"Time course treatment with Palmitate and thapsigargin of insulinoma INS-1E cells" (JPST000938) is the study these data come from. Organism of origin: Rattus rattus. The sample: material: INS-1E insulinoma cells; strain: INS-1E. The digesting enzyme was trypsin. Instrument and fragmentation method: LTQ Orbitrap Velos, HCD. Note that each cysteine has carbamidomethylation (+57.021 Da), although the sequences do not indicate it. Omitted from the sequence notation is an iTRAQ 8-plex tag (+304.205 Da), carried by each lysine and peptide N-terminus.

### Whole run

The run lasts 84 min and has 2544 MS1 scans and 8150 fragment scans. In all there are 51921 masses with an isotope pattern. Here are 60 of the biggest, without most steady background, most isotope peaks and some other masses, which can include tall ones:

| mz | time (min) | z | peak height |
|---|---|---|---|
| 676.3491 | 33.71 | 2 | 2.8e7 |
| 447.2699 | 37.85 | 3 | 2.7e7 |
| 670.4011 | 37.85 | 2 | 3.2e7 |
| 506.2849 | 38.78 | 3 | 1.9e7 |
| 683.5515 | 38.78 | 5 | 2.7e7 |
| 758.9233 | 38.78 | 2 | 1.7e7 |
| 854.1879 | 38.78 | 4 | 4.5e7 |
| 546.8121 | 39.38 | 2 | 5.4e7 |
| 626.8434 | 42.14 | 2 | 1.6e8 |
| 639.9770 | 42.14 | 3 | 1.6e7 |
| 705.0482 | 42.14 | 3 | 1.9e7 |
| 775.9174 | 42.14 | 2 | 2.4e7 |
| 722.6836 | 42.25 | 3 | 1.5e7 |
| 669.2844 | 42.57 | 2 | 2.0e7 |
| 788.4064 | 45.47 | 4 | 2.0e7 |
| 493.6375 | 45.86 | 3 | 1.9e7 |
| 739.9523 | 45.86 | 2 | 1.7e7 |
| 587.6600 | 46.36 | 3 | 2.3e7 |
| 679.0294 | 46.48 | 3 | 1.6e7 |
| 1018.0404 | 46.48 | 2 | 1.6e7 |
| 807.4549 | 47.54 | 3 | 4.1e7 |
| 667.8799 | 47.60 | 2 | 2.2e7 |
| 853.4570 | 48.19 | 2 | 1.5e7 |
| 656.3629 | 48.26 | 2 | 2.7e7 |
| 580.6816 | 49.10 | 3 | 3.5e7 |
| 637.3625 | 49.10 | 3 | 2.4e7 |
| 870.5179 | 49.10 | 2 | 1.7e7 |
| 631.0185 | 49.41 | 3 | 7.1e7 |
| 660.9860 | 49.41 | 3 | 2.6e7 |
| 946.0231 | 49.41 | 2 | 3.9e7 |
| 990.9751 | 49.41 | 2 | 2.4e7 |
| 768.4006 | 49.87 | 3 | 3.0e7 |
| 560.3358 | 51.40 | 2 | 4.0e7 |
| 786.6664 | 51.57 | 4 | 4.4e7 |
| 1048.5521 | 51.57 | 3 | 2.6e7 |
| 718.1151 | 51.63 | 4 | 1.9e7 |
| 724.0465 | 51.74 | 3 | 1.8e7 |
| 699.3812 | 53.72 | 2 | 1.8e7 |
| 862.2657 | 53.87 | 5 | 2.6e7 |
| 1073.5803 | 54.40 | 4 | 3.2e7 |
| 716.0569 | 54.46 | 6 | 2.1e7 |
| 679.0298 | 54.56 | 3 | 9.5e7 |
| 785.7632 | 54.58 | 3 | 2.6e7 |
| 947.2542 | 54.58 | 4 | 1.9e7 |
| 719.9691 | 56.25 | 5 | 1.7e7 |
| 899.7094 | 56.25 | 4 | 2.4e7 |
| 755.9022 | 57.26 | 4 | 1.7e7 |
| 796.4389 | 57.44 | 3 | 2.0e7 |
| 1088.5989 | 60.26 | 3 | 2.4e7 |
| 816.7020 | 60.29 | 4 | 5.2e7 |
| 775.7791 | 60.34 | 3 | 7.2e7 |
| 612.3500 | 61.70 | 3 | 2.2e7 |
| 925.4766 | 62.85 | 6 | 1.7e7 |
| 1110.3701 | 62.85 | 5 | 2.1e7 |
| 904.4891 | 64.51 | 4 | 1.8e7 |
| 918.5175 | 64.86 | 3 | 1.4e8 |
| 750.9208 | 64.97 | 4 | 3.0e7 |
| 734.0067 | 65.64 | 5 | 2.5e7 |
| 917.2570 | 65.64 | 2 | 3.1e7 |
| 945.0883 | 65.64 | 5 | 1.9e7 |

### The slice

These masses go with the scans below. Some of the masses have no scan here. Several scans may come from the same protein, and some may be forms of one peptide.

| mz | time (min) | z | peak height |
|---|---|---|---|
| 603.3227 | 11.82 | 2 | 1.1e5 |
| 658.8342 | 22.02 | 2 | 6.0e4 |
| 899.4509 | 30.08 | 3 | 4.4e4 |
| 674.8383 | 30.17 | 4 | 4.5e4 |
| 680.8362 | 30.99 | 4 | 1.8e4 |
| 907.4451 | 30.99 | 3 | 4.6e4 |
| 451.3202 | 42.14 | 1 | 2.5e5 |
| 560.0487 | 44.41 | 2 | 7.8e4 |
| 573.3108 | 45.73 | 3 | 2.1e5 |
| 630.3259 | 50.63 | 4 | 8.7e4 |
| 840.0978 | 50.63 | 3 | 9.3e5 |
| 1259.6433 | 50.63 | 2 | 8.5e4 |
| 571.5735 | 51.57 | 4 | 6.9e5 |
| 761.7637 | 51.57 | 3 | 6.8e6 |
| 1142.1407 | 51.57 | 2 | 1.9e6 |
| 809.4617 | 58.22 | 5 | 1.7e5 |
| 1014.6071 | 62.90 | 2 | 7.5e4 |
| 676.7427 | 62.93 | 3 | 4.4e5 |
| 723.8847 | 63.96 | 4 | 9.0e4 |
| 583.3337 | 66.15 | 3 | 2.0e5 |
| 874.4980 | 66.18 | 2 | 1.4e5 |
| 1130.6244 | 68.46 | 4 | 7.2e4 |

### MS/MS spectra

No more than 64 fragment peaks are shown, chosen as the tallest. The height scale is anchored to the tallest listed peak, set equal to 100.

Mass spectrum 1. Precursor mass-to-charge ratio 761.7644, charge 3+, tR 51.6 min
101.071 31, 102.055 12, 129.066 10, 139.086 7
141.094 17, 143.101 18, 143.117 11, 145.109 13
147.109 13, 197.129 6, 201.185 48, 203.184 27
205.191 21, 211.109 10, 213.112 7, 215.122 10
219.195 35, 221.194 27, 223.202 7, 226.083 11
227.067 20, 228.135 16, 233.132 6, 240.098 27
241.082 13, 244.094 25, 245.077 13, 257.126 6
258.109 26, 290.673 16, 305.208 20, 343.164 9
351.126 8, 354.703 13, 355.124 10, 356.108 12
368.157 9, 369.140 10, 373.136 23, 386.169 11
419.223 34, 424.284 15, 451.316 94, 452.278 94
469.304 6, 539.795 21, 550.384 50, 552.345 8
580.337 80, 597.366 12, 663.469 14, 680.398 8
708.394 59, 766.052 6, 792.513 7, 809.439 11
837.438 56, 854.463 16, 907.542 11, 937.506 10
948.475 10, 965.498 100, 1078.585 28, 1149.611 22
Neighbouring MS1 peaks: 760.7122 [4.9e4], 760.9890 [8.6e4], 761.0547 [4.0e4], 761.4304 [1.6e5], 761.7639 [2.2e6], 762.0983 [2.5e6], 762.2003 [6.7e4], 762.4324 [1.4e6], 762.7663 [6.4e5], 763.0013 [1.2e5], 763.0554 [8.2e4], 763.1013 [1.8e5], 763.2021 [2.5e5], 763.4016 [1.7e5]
Ions assigned:
y1 +K 451.316
y2 +V 550.384
y3 +L 663.469
y4 +E 792.513
y5 +D 907.542
b1 +F 452.278
b2 +Q 580.337
b3 +Q 708.394
b4 +E 837.438
b5 +Q 965.498
b6 +L 1078.585
b7 +A 1149.611
b5-NH3 948.475
a1 424.284
a2 552.345
a3 680.398
a4 809.439
a5 937.506
internal-DE-H2O 227.067
internal-VQ 228.135
internal-QE-H2O 240.098
internal-QD 244.094
internal-DE 245.077
internal-QQ 257.126
internal-QE 258.109
internal-VQD 343.164
internal-QDE-H2O 355.124
internal-QQE-H2O 368.157
internal-QDE 373.136
internal-QQE 386.169
immonium Q 101.071
immonium E 102.055
whole tag 305.208
Leading candidate: FQQEQLAVQDELVK
Certainty: firm, 99%
Protein: MICOS complex subunit Mic25 (Chchd6, D4A7N1, Rattus norvegicus)

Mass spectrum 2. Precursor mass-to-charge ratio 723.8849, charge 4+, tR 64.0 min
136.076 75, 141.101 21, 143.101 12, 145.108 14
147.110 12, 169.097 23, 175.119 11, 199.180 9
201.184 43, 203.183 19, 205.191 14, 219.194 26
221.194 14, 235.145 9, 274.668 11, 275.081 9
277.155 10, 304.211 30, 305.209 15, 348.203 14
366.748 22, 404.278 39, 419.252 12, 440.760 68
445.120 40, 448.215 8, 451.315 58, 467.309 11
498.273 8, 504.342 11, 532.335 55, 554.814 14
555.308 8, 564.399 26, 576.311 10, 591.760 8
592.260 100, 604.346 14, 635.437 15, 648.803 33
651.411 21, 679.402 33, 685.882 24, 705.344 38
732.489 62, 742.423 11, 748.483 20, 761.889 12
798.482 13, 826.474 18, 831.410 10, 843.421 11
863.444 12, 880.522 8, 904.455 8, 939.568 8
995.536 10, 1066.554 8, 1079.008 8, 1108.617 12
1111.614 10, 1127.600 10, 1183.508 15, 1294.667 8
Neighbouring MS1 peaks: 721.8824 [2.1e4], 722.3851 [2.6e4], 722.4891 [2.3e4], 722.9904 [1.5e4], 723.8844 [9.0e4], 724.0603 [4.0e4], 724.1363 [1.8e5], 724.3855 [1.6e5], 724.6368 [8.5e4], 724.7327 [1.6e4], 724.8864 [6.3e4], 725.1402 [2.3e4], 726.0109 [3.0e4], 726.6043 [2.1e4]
Ions assigned:
y1 +K 451.315
y2^2 +R 304.211
y5 +SAD 880.522
y5^2 440.760
y6 +D 995.536
y6^2 498.273
y7 +I 1108.617
y7^2 554.814
y8^2 +V 604.346
y9^2 +Y 685.882
y10^2 +I 742.423
b2 +SY 555.308
b4 +FE 831.410
b7 +NTD[+21.9819] 1183.508
immonium Y 136.076
whole tag 305.209
Leading candidate: SYFENTDILIYVIDSADRK, carrying a sodium ion in place of a proton (+21.982 Da) at an undetermined site
Certainty: good, 90%
Protein: ADP-ribosylation factor-like protein 3 (Arl3, P37996, Rattus norvegicus)

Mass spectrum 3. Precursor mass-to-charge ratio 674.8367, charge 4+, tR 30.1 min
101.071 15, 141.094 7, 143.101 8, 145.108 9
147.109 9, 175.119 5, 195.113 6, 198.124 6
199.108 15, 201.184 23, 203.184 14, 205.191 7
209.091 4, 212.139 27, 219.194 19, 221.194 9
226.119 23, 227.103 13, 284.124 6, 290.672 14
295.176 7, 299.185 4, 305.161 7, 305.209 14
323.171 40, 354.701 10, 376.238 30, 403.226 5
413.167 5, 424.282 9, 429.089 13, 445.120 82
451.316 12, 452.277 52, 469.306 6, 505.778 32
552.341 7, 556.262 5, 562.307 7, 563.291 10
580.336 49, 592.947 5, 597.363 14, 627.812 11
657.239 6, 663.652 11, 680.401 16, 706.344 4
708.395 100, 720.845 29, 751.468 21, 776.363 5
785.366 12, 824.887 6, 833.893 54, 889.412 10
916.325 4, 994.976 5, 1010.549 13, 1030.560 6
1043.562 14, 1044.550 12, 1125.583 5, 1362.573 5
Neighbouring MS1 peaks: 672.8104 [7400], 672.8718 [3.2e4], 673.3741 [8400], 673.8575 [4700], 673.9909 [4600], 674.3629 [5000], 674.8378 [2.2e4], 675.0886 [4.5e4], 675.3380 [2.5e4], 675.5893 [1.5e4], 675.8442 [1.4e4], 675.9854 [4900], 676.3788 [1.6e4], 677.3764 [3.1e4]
Ions assigned:
y1 +K 451.316
y4 +GSR 751.468
y4^2 376.238
y7 +GSD 1010.549
y7^2 505.778
y8 +D 1125.583
y8^2 563.291
y9^2 +E 627.812
y11^2 +GE 720.845
y12^2 +E 785.366
y13^2 +P 833.893
y13^3 556.262
y16^2 +PPQ 994.976
y16^3 663.652
y17^3 +Q 706.344
b1 +F 452.277
b2 +Q 580.336
b3 +Q 708.395
b6 +PPQ 1030.560
y12-H2O^2 776.363
y13-H2O^2 824.887
y14-NH3^2 889.412
a1 424.282
a2 552.341
a3 680.401
internal-PP 195.113
internal-QP-CO 198.124
internal-PE-CO 199.108
internal-PE-H2O 209.091
internal-QP 226.119
internal-PE 227.103
internal-PEG 284.124
internal-QPP 323.171
internal-PEGE 413.167
internal-PEGEED 657.239
immonium Q 101.071
whole tag 305.209
Leading candidate: FQQPPQPEGEEDGSDGSRK
Certainty: firm, 99%
Protein: tRNA (cytosine(34)-C(5))-methyltransferase (Nsun2, D4A3S8, Rattus norvegicus)

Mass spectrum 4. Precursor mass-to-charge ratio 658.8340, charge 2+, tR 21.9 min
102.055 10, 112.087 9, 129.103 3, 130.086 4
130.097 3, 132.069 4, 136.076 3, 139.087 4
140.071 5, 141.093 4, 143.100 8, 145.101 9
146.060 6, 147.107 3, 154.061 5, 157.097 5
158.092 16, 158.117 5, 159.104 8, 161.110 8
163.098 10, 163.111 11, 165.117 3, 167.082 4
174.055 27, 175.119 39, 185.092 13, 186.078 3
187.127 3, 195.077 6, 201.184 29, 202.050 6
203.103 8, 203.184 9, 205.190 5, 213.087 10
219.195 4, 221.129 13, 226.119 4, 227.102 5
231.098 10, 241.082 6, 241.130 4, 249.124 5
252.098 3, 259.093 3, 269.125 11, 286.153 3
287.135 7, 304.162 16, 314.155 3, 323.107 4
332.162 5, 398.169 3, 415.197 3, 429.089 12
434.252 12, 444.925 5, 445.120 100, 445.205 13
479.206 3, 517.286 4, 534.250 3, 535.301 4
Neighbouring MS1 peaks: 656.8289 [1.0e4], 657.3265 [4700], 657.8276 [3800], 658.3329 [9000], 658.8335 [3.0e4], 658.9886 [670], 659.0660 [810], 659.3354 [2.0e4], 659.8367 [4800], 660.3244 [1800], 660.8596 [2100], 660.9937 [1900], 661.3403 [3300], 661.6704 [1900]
Ions assigned:
y1 +R 175.119
y2 +E 304.162
y4 +TE 534.250
b1 +E 434.252
b2 +T 535.301
y1-NH3 158.092
y2-H2O 286.153
y2-NH3 287.135
y3-H2O 415.197
b2-H2O 517.286
immonium E 102.055
immonium R-NH3 112.087
Leading candidate: ETFTTEER
Certainty: firm, 99%
Protein: 2-oxoadipate dehydrogenase complex component E1 (Dhtkd1, Q4KLP0, Rattus norvegicus)

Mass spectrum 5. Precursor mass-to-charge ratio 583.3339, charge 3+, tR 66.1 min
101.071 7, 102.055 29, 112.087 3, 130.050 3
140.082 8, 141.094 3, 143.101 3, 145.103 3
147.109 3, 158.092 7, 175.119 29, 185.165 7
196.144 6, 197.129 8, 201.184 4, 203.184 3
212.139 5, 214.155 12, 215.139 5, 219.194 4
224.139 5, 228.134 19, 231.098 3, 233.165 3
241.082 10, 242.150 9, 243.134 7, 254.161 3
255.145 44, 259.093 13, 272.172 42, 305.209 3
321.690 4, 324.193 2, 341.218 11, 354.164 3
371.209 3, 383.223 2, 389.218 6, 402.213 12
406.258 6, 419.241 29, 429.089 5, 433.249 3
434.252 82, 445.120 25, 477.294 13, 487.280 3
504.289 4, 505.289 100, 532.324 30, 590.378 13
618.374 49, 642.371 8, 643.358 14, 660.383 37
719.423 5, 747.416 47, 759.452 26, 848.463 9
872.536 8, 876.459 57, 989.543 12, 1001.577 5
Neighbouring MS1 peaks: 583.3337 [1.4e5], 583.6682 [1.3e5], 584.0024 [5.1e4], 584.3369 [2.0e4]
Ions assigned:
y1 +R 175.119
y2 +P 272.172
y3 +F 419.241
y4 +L 532.324
y5 +Q 660.383
y6 +V 759.452
y7 +L 872.536
y8 +E 1001.577
b1 +E 434.252
b2 +A 505.289
b3 +I 618.374
b4 +E 747.416
b5 +E 876.459
b6 +L 989.543
y1-NH3 158.092
y2-H2O 254.161
y2-NH3 255.145
y3-NH3 402.213
y5-NH3 643.358
b2-H2O 487.280
a1 406.258
a2 477.294
a3 590.378
a4 719.423
a5 848.463
internal-QL-CO 214.155
internal-IE-CO 215.139
internal-VQ 228.134
internal-EE-CO 231.098
internal-EE-H2O 241.082
internal-QL 242.150
internal-IE 243.134
internal-EE 259.093
internal-LVQ 341.218
internal-QLF 389.218
immonium Q 101.071
immonium E 102.055
immonium R-NH3 112.087
whole tag 305.209
Leading candidate: EAIEELVQLFPR
Certainty: firm, 99%
Protein: Serine/threonine kinase 19 (AABR07044389.1, A0A8I6AJX3, Rattus norvegicus)

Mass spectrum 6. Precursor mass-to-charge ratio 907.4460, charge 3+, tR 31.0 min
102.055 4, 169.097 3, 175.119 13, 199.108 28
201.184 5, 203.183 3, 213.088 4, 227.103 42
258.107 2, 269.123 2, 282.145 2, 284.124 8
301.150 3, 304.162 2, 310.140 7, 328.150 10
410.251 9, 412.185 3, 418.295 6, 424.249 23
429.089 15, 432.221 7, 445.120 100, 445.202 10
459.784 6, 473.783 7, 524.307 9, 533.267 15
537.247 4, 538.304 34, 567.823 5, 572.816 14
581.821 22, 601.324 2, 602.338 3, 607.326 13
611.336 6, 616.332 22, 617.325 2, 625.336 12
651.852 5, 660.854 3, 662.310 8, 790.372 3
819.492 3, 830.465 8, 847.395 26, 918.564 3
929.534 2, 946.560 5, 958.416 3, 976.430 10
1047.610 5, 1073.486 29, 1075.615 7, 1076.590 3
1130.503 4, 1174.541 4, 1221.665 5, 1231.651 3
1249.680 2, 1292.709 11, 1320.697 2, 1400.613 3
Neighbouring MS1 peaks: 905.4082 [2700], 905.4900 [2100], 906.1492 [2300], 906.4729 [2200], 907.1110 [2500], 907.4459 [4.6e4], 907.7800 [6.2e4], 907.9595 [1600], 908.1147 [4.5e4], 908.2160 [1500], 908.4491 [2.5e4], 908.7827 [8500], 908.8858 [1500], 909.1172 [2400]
Ions assigned:
y1 +R 175.119
y2 +E 304.162
y4 +GA 432.221
y5 +T 533.267
y6 +E 662.310
y7 +Q 790.372
y8 +G 847.395
y9 +E 976.430
y10 +P 1073.486
y10^2 537.247
y11 +T 1174.541
y13 +PE 1400.613
b1 +L 418.295
b5^2 424.249
b6 +V 946.560
b6^2 473.783
b7 +E 1075.615
b7^2 538.304
b8^2 +S 581.821
b9 +S 1249.680
b9^2 625.336
b10 +A 1320.697
b10^2 660.854
y9-H2O 958.416
b5-NH3 830.465
b6-NH3 929.534
b8-H2O^2 572.816
b9-H2O 1231.651
b9-H2O^2 616.332
b10-H2O^2 651.852
a6 918.564
a7 1047.610
a9 1221.665
a10 1292.709
internal-AP 169.097
internal-TP 199.108
internal-PE 227.103
internal-QE 258.107
internal-PEG 284.124
internal-PET-H2O 310.140
internal-PET 328.150
internal-PEGQ 412.185
immonium E 102.055
Leading candidate: LRSGEVESSAPETPEGQETGAER
Certainty: firm, 99%
Protein: Probable RNA polymerase II nuclear localization protein SLC7A6OS (Slc7a6os, A6IYW4, Rattus norvegicus)

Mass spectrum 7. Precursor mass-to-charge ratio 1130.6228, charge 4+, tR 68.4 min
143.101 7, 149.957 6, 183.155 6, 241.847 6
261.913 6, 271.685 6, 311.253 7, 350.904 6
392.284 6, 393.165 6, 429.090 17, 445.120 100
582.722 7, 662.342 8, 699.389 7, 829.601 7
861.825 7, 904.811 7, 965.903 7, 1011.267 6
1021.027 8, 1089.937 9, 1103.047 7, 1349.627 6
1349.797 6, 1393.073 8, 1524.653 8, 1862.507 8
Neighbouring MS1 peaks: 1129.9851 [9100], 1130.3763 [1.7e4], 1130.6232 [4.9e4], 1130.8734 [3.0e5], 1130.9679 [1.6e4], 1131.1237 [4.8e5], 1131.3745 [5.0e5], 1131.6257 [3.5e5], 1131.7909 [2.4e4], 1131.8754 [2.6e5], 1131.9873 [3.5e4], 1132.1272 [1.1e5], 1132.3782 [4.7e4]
Ions assigned: nothing assigned
Leading candidate: none found

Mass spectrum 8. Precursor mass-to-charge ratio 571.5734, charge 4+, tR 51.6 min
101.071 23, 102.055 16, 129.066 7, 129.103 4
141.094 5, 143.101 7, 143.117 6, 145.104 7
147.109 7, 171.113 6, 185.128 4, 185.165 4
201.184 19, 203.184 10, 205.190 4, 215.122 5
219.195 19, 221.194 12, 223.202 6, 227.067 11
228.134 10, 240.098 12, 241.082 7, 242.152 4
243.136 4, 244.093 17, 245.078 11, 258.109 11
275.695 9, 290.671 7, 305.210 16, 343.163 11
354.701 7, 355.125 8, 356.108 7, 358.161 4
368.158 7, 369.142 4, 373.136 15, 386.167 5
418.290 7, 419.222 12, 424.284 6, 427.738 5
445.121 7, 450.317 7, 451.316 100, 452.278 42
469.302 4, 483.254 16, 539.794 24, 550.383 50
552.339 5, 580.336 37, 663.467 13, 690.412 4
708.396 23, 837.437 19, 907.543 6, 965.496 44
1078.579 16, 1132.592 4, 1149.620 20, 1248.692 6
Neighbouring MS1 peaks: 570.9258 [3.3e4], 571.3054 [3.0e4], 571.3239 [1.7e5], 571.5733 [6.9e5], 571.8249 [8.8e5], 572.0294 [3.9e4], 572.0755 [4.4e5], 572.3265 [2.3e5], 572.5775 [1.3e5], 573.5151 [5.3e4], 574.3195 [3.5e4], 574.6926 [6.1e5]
Same neutral mass as scan 1, at another charge and at about the same time. The peaks in common include that scan's b4, b5, b6, b7, y1, y2, y3 and y5.
Ions assigned:
y1 +K 451.316
y2 +V 550.383
y2^2 275.695
y3 +L 663.467
y5 +DE 907.543
b1 +F 452.278
b2 +Q 580.336
b3 +Q 708.396
b4 +E 837.437
b5 +Q 965.496
b6 +L 1078.579
b7 +A 1149.620
b8 +V 1248.692
b7-NH3 1132.592
a1 424.284
a2 552.339
internal-AV-CO 143.117
internal-AV 171.113
internal-LA 185.128
internal-DE-H2O 227.067
internal-VQ 228.134
internal-QE-H2O 240.098
internal-QL 242.152
internal-EL 243.136
internal-QD 244.093
internal-DE 245.078
internal-QE 258.109
internal-VQD 343.163
internal-QDE-H2O 355.125
internal-DEL 358.161
internal-QQE-H2O 368.158
internal-QDE 373.136
internal-QQE 386.167
immonium Q 101.071
immonium E 102.055
whole tag 305.210
Leading candidate: FQQEQLAVQDELVK
Certainty: firm, 99%
Protein: MICOS complex subunit Mic25 (Chchd6, D4A7N1, Rattus norvegicus)

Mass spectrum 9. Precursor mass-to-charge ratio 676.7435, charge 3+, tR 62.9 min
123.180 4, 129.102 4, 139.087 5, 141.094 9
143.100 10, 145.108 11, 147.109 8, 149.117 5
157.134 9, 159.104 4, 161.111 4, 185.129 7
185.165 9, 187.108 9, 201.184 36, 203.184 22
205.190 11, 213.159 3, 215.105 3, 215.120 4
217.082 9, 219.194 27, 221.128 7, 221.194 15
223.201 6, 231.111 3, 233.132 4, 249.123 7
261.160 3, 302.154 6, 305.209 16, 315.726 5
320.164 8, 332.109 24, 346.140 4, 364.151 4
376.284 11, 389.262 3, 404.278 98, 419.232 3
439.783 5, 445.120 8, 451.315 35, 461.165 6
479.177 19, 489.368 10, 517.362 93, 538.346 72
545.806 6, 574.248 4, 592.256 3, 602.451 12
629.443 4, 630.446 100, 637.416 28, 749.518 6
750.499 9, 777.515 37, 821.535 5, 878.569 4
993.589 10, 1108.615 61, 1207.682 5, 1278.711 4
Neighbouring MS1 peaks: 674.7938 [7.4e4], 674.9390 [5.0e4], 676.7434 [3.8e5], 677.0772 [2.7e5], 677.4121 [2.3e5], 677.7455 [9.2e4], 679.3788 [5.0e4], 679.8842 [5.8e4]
Ions assigned:
y1 +K 451.315
y2 +S 538.346
y3 +V 637.416
y4 +L 750.499
y5 +A 821.535
b1 +V 404.278
b2 +L 517.362
b3 +L 630.446
b4 +F 777.515
b5 +T 878.569
b6 +D 993.589
b7 +D 1108.615
b8 +V 1207.682
b9 +A 1278.711
a1 376.284
a2 489.368
a3 602.451
a4 749.518
internal-AL-CO 157.134
internal-AL 185.129
internal-LV-CO 185.165
internal-VS 187.108
internal-LV 213.159
internal-DV 215.105
internal-TD 217.082
internal-FT-CO 221.128
internal-FT-H2O 231.111
internal-FT 249.123
internal-LF 261.160
internal-TDD 332.109
internal-FTD-H2O 346.140
internal-FTD 364.151
internal-FTDD 479.177
whole tag 305.209
Leading candidate: VLLFTDDVALVSK
Certainty: firm, 99%
Protein: Vacuolar protein sorting 13 homolog C (Vps13c, A0A8I5ZMR7, Rattus norvegicus)

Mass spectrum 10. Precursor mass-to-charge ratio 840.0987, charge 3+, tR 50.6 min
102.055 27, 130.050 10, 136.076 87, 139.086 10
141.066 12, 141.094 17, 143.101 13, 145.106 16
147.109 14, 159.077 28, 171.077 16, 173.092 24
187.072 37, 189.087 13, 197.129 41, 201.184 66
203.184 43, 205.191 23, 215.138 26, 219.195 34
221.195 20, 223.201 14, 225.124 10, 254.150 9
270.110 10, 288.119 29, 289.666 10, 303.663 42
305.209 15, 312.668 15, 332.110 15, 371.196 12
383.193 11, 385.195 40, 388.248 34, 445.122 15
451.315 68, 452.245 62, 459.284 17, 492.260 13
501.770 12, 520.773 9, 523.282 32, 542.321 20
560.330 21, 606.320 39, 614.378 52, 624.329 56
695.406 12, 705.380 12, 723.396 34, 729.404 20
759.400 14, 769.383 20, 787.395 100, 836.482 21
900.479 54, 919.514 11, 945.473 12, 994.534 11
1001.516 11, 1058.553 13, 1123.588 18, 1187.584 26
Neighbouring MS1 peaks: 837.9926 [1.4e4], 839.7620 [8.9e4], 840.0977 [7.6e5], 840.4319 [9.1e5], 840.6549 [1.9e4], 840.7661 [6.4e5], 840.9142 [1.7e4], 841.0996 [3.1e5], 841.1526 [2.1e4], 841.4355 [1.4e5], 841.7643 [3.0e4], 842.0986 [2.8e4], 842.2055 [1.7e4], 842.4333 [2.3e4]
Ions assigned:
y1 +K 451.315
y2 +Y 614.378
y3 +D 729.404
y5 +SE 945.473
b1 +M[+15.9949] 452.245
b2 +A 523.282
b3 +T 624.329
b4 +Y 787.395
b5 +L 900.479
b6 +T 1001.516
b8 +GE 1187.584
b2-CH4SO 459.284
b3-CH4SO 560.330
b3-H2O 606.320
b4-CH4SO 723.396
b4-H2O 769.383
b5-CH4SO 836.482
b7-CH4SO 994.534
b8-CH4SO 1123.588
a4 759.400
internal-TG-H2O 141.066
internal-TG 159.077
internal-TS-H2O 171.077
internal-AT 173.092
internal-GE 187.072
internal-TS 189.087
internal-LT-H2O 197.129
internal-LT 215.138
internal-TGE-H2O 270.110
internal-TGE 288.119
internal-SED 332.110
immonium E 102.055
immonium Y 136.076
whole tag 305.209
Leading candidate: M[+15.9949]ATYLTGELTATSEDYK
Certainty: firm, 99%
Protein: Biogenesis of lysosome-related organelles complex-1 subunit 2 (Bloc1s2, Q32WR5, Rattus norvegicus)

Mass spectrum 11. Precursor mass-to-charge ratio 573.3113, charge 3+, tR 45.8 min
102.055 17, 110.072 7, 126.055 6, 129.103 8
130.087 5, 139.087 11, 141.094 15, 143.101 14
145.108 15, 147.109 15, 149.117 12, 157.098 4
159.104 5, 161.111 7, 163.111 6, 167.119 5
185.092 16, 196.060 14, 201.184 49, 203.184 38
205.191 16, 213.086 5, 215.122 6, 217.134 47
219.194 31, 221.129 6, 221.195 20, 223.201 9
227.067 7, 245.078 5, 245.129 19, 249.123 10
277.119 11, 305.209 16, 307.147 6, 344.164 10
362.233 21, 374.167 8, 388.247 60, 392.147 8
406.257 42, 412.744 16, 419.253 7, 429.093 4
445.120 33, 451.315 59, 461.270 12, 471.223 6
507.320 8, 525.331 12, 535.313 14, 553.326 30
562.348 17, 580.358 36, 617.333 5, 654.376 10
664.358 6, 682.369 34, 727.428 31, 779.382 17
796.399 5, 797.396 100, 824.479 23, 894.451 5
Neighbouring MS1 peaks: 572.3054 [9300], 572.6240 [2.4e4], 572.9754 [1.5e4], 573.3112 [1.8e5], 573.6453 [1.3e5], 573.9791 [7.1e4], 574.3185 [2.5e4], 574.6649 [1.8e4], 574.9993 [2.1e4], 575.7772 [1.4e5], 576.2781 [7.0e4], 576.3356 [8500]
Ions assigned:
y1 +K 451.315
y2 +E 580.358
y3 +F 727.428
y4 +P 824.479
y4^2 412.744
y5^2 +P 461.270
b1 +T 406.257
b2 +F 553.326
b3 +E 682.369
b4 +D 797.396
b5 +P 894.451
y2-H2O 562.348
b2-H2O 535.313
b3-H2O 664.358
b4-H2O 779.382
a2 525.331
a3 654.376
internal-DP-CO 185.092
internal-DP 213.086
internal-PF-CO 217.134
internal-ED-H2O 227.067
internal-ED 245.078
internal-PF 245.129
internal-FE-CO 249.123
internal-FE 277.119
internal-PFE 374.167
internal-FED 392.147
internal-PPFE 471.223
immonium E 102.055
whole tag 305.209
Leading candidate: TFEDPPFEK
Certainty: firm, 99%
Protein: Nesprin-2 (Syne2, A0A8I5ZNW6, Rattus norvegicus)

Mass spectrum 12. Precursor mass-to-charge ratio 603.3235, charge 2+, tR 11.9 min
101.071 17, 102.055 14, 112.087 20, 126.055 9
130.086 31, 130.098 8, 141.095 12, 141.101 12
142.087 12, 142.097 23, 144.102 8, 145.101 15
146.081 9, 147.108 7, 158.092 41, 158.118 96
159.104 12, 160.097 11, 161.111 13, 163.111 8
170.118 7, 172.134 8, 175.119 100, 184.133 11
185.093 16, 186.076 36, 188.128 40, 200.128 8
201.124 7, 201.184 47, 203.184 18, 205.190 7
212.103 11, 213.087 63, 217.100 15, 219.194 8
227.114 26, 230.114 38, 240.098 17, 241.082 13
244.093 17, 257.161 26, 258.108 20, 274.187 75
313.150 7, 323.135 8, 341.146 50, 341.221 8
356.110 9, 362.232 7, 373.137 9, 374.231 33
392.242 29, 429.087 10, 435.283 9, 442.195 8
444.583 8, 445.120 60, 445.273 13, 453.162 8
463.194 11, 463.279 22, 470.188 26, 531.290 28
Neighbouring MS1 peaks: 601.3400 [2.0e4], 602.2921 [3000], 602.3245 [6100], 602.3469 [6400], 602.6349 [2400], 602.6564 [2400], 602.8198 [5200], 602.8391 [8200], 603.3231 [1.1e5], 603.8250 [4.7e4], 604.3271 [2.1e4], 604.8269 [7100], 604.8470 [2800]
Ions assigned:
y1 +R 175.119
y2 +V 274.187
y4 +QE 531.290
b1 +S 392.242
b2 +A 463.279
y1-NH3 158.092
y2-NH3 257.161
b2-H2O 445.273
a2 435.283
internal-PDQ 341.146
internal-DQE 373.137
internal-PDQE 470.188
immonium Q 101.071
immonium E 102.055
immonium R-NH3 112.087
Leading candidate: SAPDQEVR
Certainty: firm, 99%
Protein: ADP-ribosylation factor-like protein 3 (Arl3, P37996, Rattus norvegicus)

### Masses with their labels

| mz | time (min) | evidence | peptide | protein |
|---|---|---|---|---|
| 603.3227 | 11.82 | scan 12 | SAPDQEVR | Arl3 |
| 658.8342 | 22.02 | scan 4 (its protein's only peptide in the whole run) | ETFTTEER | Dhtkd1 (rests on one peptide) |
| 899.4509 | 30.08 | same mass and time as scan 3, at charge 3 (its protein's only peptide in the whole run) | FQQPPQPEGEEDGSDGSRK | Nsun2 (rests on one peptide) |
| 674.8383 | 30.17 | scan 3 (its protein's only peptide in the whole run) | FQQPPQPEGEEDGSDGSRK | Nsun2 (rests on one peptide) |
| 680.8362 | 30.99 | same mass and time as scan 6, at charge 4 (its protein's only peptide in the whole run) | LRSGEVESSAPETPEGQETGAER | Slc7a6os (rests on one peptide) |
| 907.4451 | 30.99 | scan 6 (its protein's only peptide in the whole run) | LRSGEVESSAPETPEGQETGAER | Slc7a6os (rests on one peptide) |
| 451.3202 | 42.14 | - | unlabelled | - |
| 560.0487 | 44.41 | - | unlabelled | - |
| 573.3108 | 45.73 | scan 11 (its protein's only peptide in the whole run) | TFEDPPFEK | Syne2 (rests on one peptide) |
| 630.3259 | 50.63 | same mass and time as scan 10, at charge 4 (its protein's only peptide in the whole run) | M[+15.9949]ATYLTGELTATSEDYK | Bloc1s2 (rests on one peptide) |
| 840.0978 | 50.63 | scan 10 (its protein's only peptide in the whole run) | M[+15.9949]ATYLTGELTATSEDYK | Bloc1s2 (rests on one peptide) |
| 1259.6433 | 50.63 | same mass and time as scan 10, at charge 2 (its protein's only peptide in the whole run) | M[+15.9949]ATYLTGELTATSEDYK | Bloc1s2 (rests on one peptide) |
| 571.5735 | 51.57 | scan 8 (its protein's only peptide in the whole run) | FQQEQLAVQDELVK | Chchd6 (rests on one peptide) |
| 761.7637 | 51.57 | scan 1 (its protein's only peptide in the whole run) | FQQEQLAVQDELVK | Chchd6 (rests on one peptide) |
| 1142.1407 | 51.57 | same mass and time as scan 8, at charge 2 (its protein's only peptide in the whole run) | FQQEQLAVQDELVK | Chchd6 (rests on one peptide) |
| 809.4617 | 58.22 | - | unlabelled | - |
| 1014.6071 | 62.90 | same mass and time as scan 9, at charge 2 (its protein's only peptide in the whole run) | VLLFTDDVALVSK | Vps13c (rests on one peptide) |
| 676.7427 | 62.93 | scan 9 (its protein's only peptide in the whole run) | VLLFTDDVALVSK | Vps13c (rests on one peptide) |
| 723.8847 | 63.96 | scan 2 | SYFENTDILIYVIDSADRK plus a sodium ion in place of a proton (+21.982 Da), site not determined | Arl3 |
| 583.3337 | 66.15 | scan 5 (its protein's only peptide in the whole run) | EAIEELVQLFPR | Serine/threonine kinase 19 (A0A8I6AJX3) (rests on one peptide) |
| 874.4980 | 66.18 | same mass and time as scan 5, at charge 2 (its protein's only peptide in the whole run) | EAIEELVQLFPR | Serine/threonine kinase 19 (A0A8I6AJX3) (rests on one peptide) |
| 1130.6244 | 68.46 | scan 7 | unlabelled | - |

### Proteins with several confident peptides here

- Scans 2 and 12: 2 peptides of ADP-ribosylation factor-like protein 3 (Arl3, P37996, Rattus norvegicus). These scans cover residues 12-19 and 80-98 of its 182 residues.